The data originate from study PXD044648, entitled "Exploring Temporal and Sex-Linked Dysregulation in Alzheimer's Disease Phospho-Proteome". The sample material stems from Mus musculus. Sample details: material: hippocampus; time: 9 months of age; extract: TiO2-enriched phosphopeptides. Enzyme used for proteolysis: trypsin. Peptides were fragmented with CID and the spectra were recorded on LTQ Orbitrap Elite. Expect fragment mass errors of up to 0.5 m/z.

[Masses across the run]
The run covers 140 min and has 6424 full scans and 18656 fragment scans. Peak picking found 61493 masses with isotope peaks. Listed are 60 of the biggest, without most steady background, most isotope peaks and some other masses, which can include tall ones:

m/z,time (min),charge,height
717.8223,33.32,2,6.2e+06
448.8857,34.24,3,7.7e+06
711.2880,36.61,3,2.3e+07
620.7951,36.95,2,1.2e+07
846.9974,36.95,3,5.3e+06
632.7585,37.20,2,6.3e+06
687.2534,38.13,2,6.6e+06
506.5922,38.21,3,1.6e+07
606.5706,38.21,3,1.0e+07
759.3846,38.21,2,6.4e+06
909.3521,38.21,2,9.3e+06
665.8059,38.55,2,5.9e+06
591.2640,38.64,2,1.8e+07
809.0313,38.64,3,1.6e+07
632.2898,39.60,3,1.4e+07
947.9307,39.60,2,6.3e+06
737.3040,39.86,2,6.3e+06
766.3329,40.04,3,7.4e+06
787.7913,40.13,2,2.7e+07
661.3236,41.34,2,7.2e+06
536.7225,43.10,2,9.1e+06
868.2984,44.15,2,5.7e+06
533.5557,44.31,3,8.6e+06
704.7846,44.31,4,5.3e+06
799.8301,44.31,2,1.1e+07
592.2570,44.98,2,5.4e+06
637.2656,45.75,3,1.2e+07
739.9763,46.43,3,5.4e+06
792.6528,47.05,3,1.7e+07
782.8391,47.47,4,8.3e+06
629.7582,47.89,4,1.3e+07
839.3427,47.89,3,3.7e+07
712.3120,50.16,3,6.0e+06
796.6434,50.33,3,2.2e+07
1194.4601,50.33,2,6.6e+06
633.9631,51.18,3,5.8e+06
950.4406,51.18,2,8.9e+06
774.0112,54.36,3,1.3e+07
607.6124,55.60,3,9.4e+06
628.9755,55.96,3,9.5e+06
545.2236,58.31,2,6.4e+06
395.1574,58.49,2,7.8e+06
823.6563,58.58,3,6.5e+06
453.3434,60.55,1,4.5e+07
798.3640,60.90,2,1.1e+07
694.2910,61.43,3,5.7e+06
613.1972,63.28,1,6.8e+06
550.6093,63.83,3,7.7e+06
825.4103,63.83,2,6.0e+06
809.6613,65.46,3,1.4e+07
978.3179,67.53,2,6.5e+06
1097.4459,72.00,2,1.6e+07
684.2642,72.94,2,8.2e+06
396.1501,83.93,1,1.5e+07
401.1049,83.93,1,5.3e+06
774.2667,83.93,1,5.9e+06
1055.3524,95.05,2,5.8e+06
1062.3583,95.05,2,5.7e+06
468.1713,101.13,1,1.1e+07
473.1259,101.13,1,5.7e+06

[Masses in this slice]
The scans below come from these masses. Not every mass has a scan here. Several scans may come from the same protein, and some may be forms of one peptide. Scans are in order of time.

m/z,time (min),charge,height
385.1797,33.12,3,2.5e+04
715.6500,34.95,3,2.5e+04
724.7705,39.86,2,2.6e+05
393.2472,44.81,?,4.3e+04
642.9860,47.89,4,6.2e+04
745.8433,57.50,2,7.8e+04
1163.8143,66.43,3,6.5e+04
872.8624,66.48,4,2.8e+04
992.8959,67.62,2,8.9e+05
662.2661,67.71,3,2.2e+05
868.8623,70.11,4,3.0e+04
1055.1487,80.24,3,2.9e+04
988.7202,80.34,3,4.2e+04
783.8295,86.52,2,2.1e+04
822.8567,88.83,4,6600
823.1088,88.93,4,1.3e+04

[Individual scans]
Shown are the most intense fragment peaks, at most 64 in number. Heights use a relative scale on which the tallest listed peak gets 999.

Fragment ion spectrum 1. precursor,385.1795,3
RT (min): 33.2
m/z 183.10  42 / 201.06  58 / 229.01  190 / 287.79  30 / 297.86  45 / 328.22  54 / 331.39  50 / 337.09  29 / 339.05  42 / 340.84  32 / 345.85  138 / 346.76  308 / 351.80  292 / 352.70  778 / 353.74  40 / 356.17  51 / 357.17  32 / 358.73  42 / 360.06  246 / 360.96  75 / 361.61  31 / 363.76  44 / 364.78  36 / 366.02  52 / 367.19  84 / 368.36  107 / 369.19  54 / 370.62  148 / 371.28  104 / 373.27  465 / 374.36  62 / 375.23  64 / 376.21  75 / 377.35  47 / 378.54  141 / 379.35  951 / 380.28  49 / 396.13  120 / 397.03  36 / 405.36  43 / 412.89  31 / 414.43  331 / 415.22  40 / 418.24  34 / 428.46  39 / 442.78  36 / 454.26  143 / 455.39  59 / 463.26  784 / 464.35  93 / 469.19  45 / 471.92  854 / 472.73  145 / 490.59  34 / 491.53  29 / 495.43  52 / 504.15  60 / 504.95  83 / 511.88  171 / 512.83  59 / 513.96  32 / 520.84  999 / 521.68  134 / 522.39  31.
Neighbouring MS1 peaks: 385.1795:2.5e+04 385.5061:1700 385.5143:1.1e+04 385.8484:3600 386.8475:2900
Likeliest peptide: LDS[Phospho]PSRSPSK
Est. probability: 70%
Lower-ranked matches: LDSPS[Phospho]RSPSK, 15%; LDSPSRS[Phospho]PSK, 10%
The site of the modification is ambiguous.
Source protein: Phospholipid transfer protein C2CD2L (C2cd2l, Q80X80)
Fragment annotation (first sequence): 229.01: b2 | 352.70: parent-H3PO4+++ | 379.35: parent-H2O+++ | 396.13: b3 | 397.03: b3 M+1 | 414.43: y8-H3PO4++ | 418.24: y4 | 463.26: y8++ | 471.92: y9-H3PO4++ | 520.84: y9++

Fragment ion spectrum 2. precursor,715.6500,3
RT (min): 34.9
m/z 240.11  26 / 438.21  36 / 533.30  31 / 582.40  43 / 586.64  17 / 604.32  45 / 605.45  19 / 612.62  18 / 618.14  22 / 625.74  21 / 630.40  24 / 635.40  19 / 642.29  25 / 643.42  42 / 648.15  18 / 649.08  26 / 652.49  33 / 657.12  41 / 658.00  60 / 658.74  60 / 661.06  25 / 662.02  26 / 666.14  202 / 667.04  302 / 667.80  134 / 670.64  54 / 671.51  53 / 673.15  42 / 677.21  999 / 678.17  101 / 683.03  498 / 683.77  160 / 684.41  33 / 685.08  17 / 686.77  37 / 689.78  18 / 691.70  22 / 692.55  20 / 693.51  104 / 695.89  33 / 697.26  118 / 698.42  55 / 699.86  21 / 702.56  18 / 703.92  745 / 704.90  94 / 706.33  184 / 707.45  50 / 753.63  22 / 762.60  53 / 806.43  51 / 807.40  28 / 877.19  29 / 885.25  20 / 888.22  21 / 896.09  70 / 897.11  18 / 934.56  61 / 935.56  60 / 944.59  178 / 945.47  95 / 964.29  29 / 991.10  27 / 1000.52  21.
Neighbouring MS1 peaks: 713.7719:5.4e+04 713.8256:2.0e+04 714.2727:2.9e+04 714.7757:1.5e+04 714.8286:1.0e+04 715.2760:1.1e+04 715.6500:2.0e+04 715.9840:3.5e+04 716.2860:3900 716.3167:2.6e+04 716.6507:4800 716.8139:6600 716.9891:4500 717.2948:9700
Likeliest peptide: EKPNS[Phospho]GGTKSDSASDSQEIK
Est. probability: 85%
Lower-ranked matches: EKPNSGGT[Phospho]KSDSASDSQEIK, 5%
The site of the modification is ambiguous.
Source protein: Glycylpeptide N-tetradecanoyltransferase 2 (Nmt2, O70311)
Fragment annotation (first sequence): 240.11: b2-H2O | 604.32: y5 | 605.45: y5 M+1 | 667.04: b19+++ | 683.03: parent-H3PO4+++ | 693.51: b6 | 806.43: y7 | 807.40: y7 M+1 | 944.59: y18++

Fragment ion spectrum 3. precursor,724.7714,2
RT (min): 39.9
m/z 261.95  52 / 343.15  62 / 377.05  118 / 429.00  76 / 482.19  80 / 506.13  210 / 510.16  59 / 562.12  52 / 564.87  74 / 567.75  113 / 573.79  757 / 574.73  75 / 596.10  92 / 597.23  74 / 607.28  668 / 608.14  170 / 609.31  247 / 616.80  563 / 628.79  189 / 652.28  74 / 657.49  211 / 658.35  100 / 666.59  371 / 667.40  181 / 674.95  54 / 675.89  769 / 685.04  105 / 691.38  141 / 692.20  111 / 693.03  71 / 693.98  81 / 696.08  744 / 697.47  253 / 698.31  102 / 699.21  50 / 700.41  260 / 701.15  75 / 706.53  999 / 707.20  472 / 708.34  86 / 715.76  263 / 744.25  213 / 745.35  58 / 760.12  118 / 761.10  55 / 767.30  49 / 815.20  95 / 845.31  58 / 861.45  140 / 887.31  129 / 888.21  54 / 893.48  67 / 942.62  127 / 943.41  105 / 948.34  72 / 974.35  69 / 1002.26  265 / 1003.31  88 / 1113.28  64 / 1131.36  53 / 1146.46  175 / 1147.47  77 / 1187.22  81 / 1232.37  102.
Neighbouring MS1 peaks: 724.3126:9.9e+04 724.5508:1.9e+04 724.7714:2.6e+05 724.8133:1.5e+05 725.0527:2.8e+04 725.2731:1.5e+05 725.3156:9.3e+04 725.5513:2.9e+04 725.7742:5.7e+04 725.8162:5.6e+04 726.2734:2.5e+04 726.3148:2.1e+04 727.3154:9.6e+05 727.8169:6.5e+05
Likeliest peptide: DTTEDS[Phospho]ITEDDK
Est. probability: 98%
Source protein: Overexpressed in colon carcinoma 1 protein homolog (P0C913)
Fragment annotation: 261.95: y2 | 377.05: y3 | 429.00: b4-H2O | 506.13: y4 | 562.12: b5 | 567.75: y10-H3PO4++ | 607.28: y5 | 608.14: y5 M+1 | 616.80: y10++ | 675.89: parent-H3PO4++ | 701.15: a6 | 715.76: parent-H2O++ | 744.25: b7-H3PO4 | 745.35: b7-H3PO4 M+1 | 845.31: b8-H3PO4 | 887.31: y7 | 888.21: y7 M+1 | 974.35: b9-H3PO4 | 1002.26: y8 | 1003.31: y8 M+1 | 1113.28: y9-H2O | 1131.36: y9 | 1187.22: b10 | 1232.37: y10

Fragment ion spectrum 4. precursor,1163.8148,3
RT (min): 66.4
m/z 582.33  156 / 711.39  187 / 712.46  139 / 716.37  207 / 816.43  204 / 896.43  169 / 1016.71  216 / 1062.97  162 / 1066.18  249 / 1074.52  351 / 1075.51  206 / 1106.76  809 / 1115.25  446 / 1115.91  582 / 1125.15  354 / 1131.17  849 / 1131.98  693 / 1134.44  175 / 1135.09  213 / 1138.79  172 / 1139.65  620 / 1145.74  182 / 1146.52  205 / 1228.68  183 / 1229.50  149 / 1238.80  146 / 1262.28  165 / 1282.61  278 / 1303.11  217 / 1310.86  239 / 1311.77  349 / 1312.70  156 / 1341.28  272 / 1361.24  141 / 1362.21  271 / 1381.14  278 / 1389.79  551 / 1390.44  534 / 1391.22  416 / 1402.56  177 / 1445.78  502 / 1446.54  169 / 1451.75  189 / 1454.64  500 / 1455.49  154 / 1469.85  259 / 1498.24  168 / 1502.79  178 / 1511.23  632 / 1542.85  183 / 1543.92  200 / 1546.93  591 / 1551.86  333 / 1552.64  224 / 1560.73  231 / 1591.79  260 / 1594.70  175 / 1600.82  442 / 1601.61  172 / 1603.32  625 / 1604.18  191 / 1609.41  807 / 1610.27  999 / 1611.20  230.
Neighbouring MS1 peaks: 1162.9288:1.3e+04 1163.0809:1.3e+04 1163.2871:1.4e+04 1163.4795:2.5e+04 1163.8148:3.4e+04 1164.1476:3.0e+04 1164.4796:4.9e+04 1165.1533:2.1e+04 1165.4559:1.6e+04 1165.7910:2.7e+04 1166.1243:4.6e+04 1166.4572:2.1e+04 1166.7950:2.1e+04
Likeliest peptide: NGILAIEGTGSDVDDDM[Oxidation]SGDEKQDN[Deamidated]ES[Phospho]NVDPR
Est. probability: 50%
Lower-ranked matches: NGILAIEGTGSDVDDDM[Oxidation]SGDEKQ[Deamidated]DNES[Phospho]NVDPR, 25%; NGILAIEGTGSDVDDDM[Oxidation]SGDEKQDNES[Phospho]N[Deamidated]VDPR, 15%
Source protein: Ubiquitin carboxyl-terminal hydrolase 9X (Usp9x, P70398)
Fragment annotation (first sequence): 582.33: b6 | 711.39: b7 | 896.43: y7 | 1074.52: y18++ | 1106.76: y30+++ | 1131.17: parent-H3PO4+++ | 1238.80: y21++ | 1262.28: y23-H3PO4++ | 1282.61: y22++ | 1310.86: y23++ | 1341.28: y25-H3PO4++ | 1362.21: b26++ | 1381.14: y25-H2O++ | 1389.79: y25++ | 1445.78: b27++ | 1454.64: y26++ | 1511.23: y27++ | 1546.93: y28++ | 1551.86: b29++ | 1560.73: b30-H3PO4++ | 1600.82: b30-H2O++ | 1603.32: y29++ | 1609.41: b31-H3PO4++ or b30++

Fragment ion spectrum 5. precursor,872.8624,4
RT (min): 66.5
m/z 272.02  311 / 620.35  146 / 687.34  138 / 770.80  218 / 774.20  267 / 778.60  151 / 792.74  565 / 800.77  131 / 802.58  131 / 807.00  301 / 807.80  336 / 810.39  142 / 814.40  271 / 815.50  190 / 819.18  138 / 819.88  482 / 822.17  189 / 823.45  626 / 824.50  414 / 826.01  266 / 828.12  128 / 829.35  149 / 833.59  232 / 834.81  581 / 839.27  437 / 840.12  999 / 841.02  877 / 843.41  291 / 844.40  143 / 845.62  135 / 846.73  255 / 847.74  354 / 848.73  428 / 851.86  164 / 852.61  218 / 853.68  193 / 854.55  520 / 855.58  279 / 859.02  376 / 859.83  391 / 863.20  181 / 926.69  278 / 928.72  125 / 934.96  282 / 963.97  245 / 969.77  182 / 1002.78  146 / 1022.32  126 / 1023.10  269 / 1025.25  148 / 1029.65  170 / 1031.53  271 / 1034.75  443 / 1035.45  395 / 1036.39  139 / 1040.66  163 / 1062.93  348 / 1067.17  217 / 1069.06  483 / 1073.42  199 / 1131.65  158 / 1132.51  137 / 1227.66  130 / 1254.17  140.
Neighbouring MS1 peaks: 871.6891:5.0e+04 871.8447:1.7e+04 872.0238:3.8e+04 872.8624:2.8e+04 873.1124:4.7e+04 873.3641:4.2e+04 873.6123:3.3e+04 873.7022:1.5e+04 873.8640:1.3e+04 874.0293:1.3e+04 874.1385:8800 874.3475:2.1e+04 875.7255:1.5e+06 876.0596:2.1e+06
Likeliest peptide: NGILAIEGTGSDVDDDM[Oxidation]S[Phospho]GDEKQDNESNVDPR
Est. probability: 40%
Lower-ranked matches: NGILAIEGTGSDVDDDM[Oxidation]SGDEKQDNES[Phospho]NVDPR, 25%; NGILAIEGTGS[Phospho]DVDDDM[Oxidation]SGDEKQDNESNVDPR, 20%
The site of the modification is ambiguous.
Source protein: Ubiquitin carboxyl-terminal hydrolase 9X (Usp9x, P70398)
Fragment annotation (first sequence): 272.02: y2 | 687.34: y6 | 848.73: parent-H3PO4++++ | 926.69: b10 or y25+++ | 1069.06: y29+++ | 1131.65: y19++ | 1227.66: b13

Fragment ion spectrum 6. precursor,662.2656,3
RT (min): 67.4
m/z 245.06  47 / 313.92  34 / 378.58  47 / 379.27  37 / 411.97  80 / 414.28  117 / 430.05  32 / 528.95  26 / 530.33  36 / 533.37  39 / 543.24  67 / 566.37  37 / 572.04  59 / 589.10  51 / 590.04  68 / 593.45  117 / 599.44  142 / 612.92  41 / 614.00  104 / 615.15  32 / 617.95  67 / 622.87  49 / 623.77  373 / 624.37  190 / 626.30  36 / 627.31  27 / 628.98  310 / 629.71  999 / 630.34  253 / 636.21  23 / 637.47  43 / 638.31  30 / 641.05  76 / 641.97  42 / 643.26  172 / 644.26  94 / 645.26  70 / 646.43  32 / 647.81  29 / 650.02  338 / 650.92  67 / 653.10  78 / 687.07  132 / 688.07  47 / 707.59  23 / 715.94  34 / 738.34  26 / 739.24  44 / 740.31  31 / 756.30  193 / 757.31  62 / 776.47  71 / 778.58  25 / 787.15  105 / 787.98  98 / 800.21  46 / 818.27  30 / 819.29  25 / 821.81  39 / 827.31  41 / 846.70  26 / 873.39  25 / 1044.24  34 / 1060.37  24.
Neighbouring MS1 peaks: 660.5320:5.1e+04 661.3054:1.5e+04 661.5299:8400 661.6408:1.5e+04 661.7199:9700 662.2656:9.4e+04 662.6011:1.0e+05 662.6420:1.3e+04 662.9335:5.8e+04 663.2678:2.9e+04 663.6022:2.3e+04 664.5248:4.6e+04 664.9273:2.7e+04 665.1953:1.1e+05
Likeliest peptide: QNSEALIANDELDC[Carbamidomethyl]S[Phospho]PE
Est. probability: 99%
Source protein: Solute carrier family 7 member 14 (Slc7a14, Q8BXR1)
Fragment annotation: 245.06: y2 | 313.92: y3-H3PO4 | 411.97: y3 | 414.28: b8++ | 572.04: y4 | 589.10: y5-H3PO4 | 593.45: b11++ | 629.71: parent-H3PO4+++ | 643.26: b6 | 644.26: b6 M+1 | 650.02: b12++ | 687.07: y5 | 688.07: y5 M+1 | 738.34: b7-H2O | 739.24: b7-NH3 | 756.30: b7 | 757.31: b7 M+1 | 787.15: b14++ | 800.21: y6 | 821.81: b15-H3PO4++ | 827.31: b8 | 1044.24: y8 | 1060.37: y9-H3PO4

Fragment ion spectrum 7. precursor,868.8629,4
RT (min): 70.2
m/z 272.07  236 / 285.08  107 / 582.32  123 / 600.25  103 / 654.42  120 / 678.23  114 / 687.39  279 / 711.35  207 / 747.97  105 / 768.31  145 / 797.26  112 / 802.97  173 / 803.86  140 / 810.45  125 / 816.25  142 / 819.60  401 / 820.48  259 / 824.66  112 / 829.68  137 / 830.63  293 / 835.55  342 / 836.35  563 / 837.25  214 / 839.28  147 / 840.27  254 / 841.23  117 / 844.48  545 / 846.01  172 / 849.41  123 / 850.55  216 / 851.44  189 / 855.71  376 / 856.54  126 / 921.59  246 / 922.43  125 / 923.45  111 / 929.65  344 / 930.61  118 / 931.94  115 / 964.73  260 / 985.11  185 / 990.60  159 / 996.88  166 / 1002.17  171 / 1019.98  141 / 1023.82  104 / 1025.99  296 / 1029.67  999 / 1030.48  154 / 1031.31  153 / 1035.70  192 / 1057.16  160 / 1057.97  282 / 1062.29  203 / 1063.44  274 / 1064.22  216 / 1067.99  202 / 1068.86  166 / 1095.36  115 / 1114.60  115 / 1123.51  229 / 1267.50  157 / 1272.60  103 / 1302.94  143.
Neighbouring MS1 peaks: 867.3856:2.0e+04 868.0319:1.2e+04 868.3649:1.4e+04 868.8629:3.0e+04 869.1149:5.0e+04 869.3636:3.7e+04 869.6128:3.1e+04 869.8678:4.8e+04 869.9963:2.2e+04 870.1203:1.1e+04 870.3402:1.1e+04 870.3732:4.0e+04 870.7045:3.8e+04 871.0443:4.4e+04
Likeliest peptide: NGILAIEGTGSDVDDDMS[Phospho]GDEKQDNESNVDPR
Est. probability: 45%
Lower-ranked matches: NGILAIEGTGS[Phospho]DVDDDMSGDEKQDNESNVDPR, 40%; NGILAIEGT[Phospho]GSDVDDDMSGDEKQDNESNVDPR, 15%
The site of the modification is ambiguous.
Source protein: Ubiquitin carboxyl-terminal hydrolase 9X (Usp9x, P70398)
Fragment annotation (first sequence): 272.07: y2 | 285.08: b3 | 582.32: b6 | 600.25: y5 | 687.39: y6 | 711.35: b7 | 768.31: b8 | 816.25: y7 | 836.35: y15-H3PO4++ or y23-H3PO4+++ | 844.48: parent-H3PO4++++ | 921.59: y25+++ | 964.73: b19++ or y26+++ | 1002.17: y27+++ | 1025.99: y28+++ | 1123.51: y19++ | 1302.94: y23++

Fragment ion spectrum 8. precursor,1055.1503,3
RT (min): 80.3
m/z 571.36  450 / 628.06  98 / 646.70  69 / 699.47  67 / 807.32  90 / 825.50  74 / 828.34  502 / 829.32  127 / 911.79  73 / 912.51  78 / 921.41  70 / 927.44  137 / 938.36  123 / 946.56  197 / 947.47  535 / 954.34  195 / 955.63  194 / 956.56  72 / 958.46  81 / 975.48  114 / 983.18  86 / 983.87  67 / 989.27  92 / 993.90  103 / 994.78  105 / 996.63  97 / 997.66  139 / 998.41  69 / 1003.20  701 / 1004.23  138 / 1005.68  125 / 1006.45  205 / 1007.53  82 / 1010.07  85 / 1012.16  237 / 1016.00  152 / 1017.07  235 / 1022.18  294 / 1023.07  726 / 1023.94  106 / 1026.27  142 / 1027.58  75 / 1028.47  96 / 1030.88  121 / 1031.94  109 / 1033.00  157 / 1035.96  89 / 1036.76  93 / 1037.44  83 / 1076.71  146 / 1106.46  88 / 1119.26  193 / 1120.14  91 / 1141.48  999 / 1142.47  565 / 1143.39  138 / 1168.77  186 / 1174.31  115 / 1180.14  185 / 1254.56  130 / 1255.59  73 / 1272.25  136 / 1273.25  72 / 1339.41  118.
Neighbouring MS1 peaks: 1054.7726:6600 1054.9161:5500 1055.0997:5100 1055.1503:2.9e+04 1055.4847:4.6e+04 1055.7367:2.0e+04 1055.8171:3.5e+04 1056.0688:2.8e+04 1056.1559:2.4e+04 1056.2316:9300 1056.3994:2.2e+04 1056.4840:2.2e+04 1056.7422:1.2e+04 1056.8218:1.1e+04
Likeliest peptide: ATT[Phospho]PQLTDVSEDLDQQSLPSEPEEALNR
Est. probability: 30%
Lower-ranked matches: ATTPQLTDVS[Phospho]EDLDQQSLPSEPEEALNR, 10%; ATTPQLT[Phospho]DVSEDLDQQSLPSEPEEALNR, 10%; AT[Phospho]TPQLTDVSEDLDQQSLPSEPEEALNR, 10%
The site of the modification is ambiguous.
Source protein: Reticulophagy regulator 2 (Retreg2, Q6NS82), if the peptide is right
Fragment annotation (first sequence): 571.36: y10++ | 628.06: y11++ | 828.34: y7 | 829.32: y7 M+1 | 911.79: b16++ | 946.56: b17-H2O++ | 955.63: b17++ | 1003.20: b18-H2O++ | 1012.16: b18++ | 1035.96: y18++ | 1141.48: y10 | 1142.47: y10 M+1 | 1168.77: b21++ | 1254.56: y11 | 1255.59: y11 M+1

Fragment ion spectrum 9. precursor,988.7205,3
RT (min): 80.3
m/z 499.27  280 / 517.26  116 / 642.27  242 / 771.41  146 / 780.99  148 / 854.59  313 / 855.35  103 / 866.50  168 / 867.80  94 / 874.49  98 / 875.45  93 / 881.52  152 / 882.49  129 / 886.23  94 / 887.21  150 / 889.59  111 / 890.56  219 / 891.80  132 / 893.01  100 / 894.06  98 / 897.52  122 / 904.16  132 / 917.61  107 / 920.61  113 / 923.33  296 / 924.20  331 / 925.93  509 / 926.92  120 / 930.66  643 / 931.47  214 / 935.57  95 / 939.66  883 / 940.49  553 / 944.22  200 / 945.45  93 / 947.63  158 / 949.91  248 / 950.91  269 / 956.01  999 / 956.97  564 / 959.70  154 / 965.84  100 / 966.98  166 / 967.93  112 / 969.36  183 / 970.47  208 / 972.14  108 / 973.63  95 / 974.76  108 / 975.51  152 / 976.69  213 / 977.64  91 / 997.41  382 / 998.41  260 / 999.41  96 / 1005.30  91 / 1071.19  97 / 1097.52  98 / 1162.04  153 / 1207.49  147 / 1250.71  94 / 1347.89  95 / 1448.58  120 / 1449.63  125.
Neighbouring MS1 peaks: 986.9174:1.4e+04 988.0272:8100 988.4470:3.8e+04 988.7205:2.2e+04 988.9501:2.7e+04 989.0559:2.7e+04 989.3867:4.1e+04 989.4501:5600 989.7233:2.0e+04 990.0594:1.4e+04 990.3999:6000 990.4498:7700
Likeliest peptide: SS[Phospho]TC[Carbamidomethyl]S[Phospho]SGEDSVFSHEPLPEEPC[Carbamidomethyl]LPR
Est. probability: 10%
Lower-ranked matches: SS[Phospho]TC[Carbamidomethyl]SS[Phospho]GEDSVFSHEPLPEEPC[Carbamidomethyl]LPR, 10%; S[Phospho]STC[Carbamidomethyl]S[Phospho]SGEDSVFSHEPLPEEPC[Carbamidomethyl]LPR, 10%; S[Phospho]STC[Carbamidomethyl]SS[Phospho]GEDSVFSHEPLPEEPC[Carbamidomethyl]LPR, 10%
The site of the modification is ambiguous.
Source protein: Fibroblast growth factor receptor 1 (Fgfr1, P16092), if the peptide is right
Fragment annotation (first sequence): 642.27: y5 | 771.41: y6 | 780.99: y13++ | 854.59: y14++ | 904.16: y15++ or y23+++ | 935.57: b17-H3PO4++ | 947.63: y16++ | 956.01: parent-H3PO4+++ | 975.51: b17-H2O++ | 997.41: y8 | 998.41: y8 M+1 | 1005.30: y17++ | 1071.19: b9 | 1097.52: b19++ | 1162.04: b20++ | 1207.49: y10

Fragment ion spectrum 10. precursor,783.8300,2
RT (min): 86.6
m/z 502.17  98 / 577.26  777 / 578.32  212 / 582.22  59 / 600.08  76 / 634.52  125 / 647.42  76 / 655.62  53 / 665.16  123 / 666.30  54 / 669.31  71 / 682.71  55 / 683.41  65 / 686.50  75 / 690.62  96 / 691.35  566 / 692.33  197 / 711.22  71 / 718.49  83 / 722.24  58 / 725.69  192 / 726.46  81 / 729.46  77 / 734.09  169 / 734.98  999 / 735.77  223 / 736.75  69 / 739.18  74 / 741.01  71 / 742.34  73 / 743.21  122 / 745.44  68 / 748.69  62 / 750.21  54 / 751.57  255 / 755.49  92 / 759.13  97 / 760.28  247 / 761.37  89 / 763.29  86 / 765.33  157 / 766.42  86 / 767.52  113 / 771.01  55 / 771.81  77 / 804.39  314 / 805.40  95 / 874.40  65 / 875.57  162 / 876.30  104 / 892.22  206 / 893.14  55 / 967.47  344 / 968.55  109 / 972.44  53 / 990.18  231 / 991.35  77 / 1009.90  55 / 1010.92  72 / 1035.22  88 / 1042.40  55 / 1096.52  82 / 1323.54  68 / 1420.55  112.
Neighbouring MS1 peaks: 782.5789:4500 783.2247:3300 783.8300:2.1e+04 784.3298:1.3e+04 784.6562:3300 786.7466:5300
Likeliest peptide: SN[Deamidated]ST[Phospho]EYLNPWFK
Est. probability: 80%
Source protein: Isoform 8 of Disintegrin and metalloproteinase domain-containing protein 22 (Adam22, Q9R1V6-10) (or a close relative), if the peptide is right
Fragment annotation: 502.17: b5-H3PO4 | 577.26: y4 | 578.32: y4 M+1 | 582.22: b5-H2O | 600.08: b5 | 665.16: b6-H3PO4 | 666.30: b6-H3PO4 M+1 | 682.71: y10++ | 691.35: y5 | 692.33: y5 M+1 | 734.98: parent-H3PO4++ | 763.29: b6 | 804.39: y6 | 805.40: y6 M+1 | 876.30: b7 | 967.47: y7 | 968.55: y7 M+1 | 972.44: b8-H2O | 990.18: b8 | 991.35: b8 M+1 | 1096.52: y8 | 1420.55: b11

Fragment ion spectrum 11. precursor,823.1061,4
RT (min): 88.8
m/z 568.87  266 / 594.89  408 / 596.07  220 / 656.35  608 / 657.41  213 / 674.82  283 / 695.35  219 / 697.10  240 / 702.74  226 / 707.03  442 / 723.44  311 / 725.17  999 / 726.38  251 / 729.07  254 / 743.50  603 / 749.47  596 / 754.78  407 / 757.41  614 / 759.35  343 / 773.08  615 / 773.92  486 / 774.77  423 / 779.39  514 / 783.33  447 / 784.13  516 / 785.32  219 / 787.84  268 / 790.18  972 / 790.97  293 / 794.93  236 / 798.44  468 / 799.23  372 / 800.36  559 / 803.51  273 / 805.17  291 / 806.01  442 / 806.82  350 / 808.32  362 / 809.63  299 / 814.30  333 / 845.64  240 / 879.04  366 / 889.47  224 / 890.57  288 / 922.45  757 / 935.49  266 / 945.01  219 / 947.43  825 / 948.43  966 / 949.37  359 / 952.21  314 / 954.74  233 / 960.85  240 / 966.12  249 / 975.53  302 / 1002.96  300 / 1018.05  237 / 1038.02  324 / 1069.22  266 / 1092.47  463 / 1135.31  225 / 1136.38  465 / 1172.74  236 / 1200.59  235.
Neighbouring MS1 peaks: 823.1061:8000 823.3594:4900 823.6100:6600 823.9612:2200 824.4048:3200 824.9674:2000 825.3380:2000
Likeliest peptide: SAPPAGDEPLAET[Phospho]ESES[Phospho]EAELAGFSPVVDVK as its M+1 isotope
Est. probability: 30%
Lower-ranked matches: SAPPAGDEPLAETES[Phospho]ES[Phospho]EAELAGFSPVVDVK as its M+1 isotope, 25%; SAPPAGDEPLAET[Phospho]ES[Phospho]ESEAELAGFSPVVDVK as its M+1 isotope, 15%; S[Phospho]APPAGDEPLAETESES[Phospho]EAELAGFSPVVDVK as its M+1 isotope, 10%
The site of the modification is ambiguous.
Source protein: Reticulophagy regulator 2 (Retreg2, Q6NS82), if the peptide is right
Fragment annotation (first sequence): 656.35: y6 | 657.41: y6 M+1 | 725.17: b8 | 743.50: y7 | 798.44: parent-H3PO4++++ | 814.30: y15++ | 879.04: y16++ | 890.57: y8 | 922.45: y17++ | 935.49: b10 | 947.43: y9 | 966.12: b19-H3PO4++ | 1135.31: b12 | 1136.38: b21++

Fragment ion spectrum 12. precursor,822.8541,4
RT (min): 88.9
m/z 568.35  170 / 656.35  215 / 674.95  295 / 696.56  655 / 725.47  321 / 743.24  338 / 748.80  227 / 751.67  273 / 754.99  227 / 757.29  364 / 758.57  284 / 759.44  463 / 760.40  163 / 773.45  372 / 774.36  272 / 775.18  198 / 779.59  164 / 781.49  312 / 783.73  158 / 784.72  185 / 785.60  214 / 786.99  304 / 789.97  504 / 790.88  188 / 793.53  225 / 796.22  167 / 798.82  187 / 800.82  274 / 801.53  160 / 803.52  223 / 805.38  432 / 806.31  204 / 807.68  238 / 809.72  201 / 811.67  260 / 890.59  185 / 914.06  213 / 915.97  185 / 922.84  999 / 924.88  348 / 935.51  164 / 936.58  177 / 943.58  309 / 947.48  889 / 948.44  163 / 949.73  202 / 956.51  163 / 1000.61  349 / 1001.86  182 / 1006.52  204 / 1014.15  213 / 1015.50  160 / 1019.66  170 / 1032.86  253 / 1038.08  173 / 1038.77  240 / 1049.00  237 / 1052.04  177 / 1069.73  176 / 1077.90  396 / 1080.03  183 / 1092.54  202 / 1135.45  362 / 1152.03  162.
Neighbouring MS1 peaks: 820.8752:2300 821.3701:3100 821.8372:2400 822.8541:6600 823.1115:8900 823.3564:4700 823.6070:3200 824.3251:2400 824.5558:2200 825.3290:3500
Likeliest peptide: SAPPAGDEPLAETES[Phospho]ES[Phospho]EAELAGFSPVVDVK
Est. probability: 25%
Lower-ranked matches: SAPPAGDEPLAET[Phospho]ES[Phospho]ESEAELAGFSPVVDVK, 20%; SAPPAGDEPLAET[Phospho]ESES[Phospho]EAELAGFSPVVDVK, 10%; S[Phospho]APPAGDEPLAETES[Phospho]ESEAELAGFSPVVDVK, 10%
The site of the modification is ambiguous.
Source protein: Reticulophagy regulator 2 (Retreg2, Q6NS82), if the peptide is right
Fragment annotation (first sequence): 656.35: y6 | 743.24: y7 | 890.59: y8 | 935.51: b10 | 947.48: y9 | 948.44: y9 M+1 | 1006.52: b11 | 1077.90: y19++ | 1135.45: b12

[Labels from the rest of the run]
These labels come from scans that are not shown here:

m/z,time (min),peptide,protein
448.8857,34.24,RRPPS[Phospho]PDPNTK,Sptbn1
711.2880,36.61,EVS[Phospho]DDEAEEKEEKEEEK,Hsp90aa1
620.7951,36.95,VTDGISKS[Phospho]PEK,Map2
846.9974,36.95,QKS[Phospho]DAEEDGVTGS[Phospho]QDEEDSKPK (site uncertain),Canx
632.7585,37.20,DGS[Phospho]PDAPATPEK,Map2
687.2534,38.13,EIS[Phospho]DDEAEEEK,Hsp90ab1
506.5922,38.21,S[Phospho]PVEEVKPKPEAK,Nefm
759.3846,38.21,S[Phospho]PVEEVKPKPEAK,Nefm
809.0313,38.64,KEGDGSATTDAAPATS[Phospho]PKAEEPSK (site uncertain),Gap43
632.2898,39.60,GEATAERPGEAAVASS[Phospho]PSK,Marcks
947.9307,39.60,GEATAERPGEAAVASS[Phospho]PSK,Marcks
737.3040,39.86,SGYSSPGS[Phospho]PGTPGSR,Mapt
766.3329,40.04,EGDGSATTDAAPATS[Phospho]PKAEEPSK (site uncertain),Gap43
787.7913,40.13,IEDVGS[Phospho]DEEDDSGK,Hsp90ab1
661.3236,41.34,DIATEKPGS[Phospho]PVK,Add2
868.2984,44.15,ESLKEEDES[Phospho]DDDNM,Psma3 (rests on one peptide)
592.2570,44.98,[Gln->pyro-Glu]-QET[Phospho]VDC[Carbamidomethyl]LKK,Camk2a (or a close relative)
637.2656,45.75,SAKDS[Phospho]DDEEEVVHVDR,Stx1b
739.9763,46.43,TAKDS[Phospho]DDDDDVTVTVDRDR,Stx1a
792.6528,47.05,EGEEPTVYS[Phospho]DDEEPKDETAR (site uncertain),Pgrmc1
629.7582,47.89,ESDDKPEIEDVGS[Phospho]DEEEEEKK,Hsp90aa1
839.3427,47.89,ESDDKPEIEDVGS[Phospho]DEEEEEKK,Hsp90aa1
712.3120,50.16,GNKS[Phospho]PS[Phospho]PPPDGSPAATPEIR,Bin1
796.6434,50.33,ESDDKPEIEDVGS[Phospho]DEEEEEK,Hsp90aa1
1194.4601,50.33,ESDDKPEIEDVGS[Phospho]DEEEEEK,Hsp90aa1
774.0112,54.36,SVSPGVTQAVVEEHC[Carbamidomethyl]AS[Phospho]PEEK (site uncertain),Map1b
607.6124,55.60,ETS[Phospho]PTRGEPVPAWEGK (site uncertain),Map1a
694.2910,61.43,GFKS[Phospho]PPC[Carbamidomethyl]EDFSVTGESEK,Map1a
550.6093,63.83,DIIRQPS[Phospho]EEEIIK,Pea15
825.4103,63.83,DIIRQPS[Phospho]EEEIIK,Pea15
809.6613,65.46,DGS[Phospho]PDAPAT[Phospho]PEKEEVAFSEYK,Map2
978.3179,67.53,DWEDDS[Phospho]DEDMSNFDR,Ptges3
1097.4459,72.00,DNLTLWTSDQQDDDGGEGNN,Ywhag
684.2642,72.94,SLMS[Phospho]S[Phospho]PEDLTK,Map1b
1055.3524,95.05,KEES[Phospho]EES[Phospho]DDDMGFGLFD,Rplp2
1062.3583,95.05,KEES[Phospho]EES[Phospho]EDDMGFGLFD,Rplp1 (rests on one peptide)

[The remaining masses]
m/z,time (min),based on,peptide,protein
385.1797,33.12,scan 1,LDS[Phospho]PSRSPSK (site uncertain),C2cd2l
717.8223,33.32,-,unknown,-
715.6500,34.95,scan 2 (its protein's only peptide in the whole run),EKPNS[Phospho]GGTKSDSASDSQEIK (site uncertain),Nmt2 (rests on one peptide)
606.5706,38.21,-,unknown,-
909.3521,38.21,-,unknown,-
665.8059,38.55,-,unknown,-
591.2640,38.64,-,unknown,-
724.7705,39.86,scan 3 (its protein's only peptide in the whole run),DTTEDS[Phospho]ITEDDK,Overexpressed in colon carcinoma 1 protein homolog (P0C913) (rests on one peptide)
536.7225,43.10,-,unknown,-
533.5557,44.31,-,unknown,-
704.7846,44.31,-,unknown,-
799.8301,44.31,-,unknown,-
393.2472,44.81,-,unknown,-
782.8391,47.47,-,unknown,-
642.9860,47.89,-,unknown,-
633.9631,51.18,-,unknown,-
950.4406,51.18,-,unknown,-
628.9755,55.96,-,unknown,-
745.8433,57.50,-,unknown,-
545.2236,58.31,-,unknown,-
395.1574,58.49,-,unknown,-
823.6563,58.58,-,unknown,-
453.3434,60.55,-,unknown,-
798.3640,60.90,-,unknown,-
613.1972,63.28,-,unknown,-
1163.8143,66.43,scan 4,NGILAIEGTGSDVDDDM[Oxidation]SGDEKQDN[Deamidated]ES[Phospho]NVDPR (uncertain),Usp9x
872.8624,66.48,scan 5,NGILAIEGTGSDVDDDM[Oxidation]S[Phospho]GDEKQDNESNVDPR (site uncertain),Usp9x
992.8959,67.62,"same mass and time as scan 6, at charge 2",QNSEALIANDELDC[Carbamidomethyl]S[Phospho]PE,Slc7a14
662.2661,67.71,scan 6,QNSEALIANDELDC[Carbamidomethyl]S[Phospho]PE,Slc7a14
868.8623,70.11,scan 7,NGILAIEGTGSDVDDDMS[Phospho]GDEKQDNESNVDPR (site uncertain),Usp9x
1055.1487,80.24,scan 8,ATT[Phospho]PQLTDVSEDLDQQSLPSEPEEALNR (only a guess),"Retreg2, if the peptide is right"
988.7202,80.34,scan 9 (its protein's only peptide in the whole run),SS[Phospho]TC[Carbamidomethyl]S[Phospho]SGEDSVFSHEPLPEEPC[Carbamidomethyl]LPR (only a guess),"Fgfr1, if the peptide is right (rests on one peptide)"
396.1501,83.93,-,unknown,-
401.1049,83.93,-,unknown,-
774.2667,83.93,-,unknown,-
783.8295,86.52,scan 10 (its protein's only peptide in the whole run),SN[Deamidated]ST[Phospho]EYLNPWFK (uncertain),"Adam22 (or a close relative), if the peptide is right (rests on one peptide)"
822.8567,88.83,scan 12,SAPPAGDEPLAETES[Phospho]ES[Phospho]EAELAGFSPVVDVK (only a guess),"Retreg2, if the peptide is right"
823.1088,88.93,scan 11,SAPPAGDEPLAET[Phospho]ESES[Phospho]EAELAGFSPVVDVK as its M+1 isotope (only a guess),"Retreg2, if the peptide is right"
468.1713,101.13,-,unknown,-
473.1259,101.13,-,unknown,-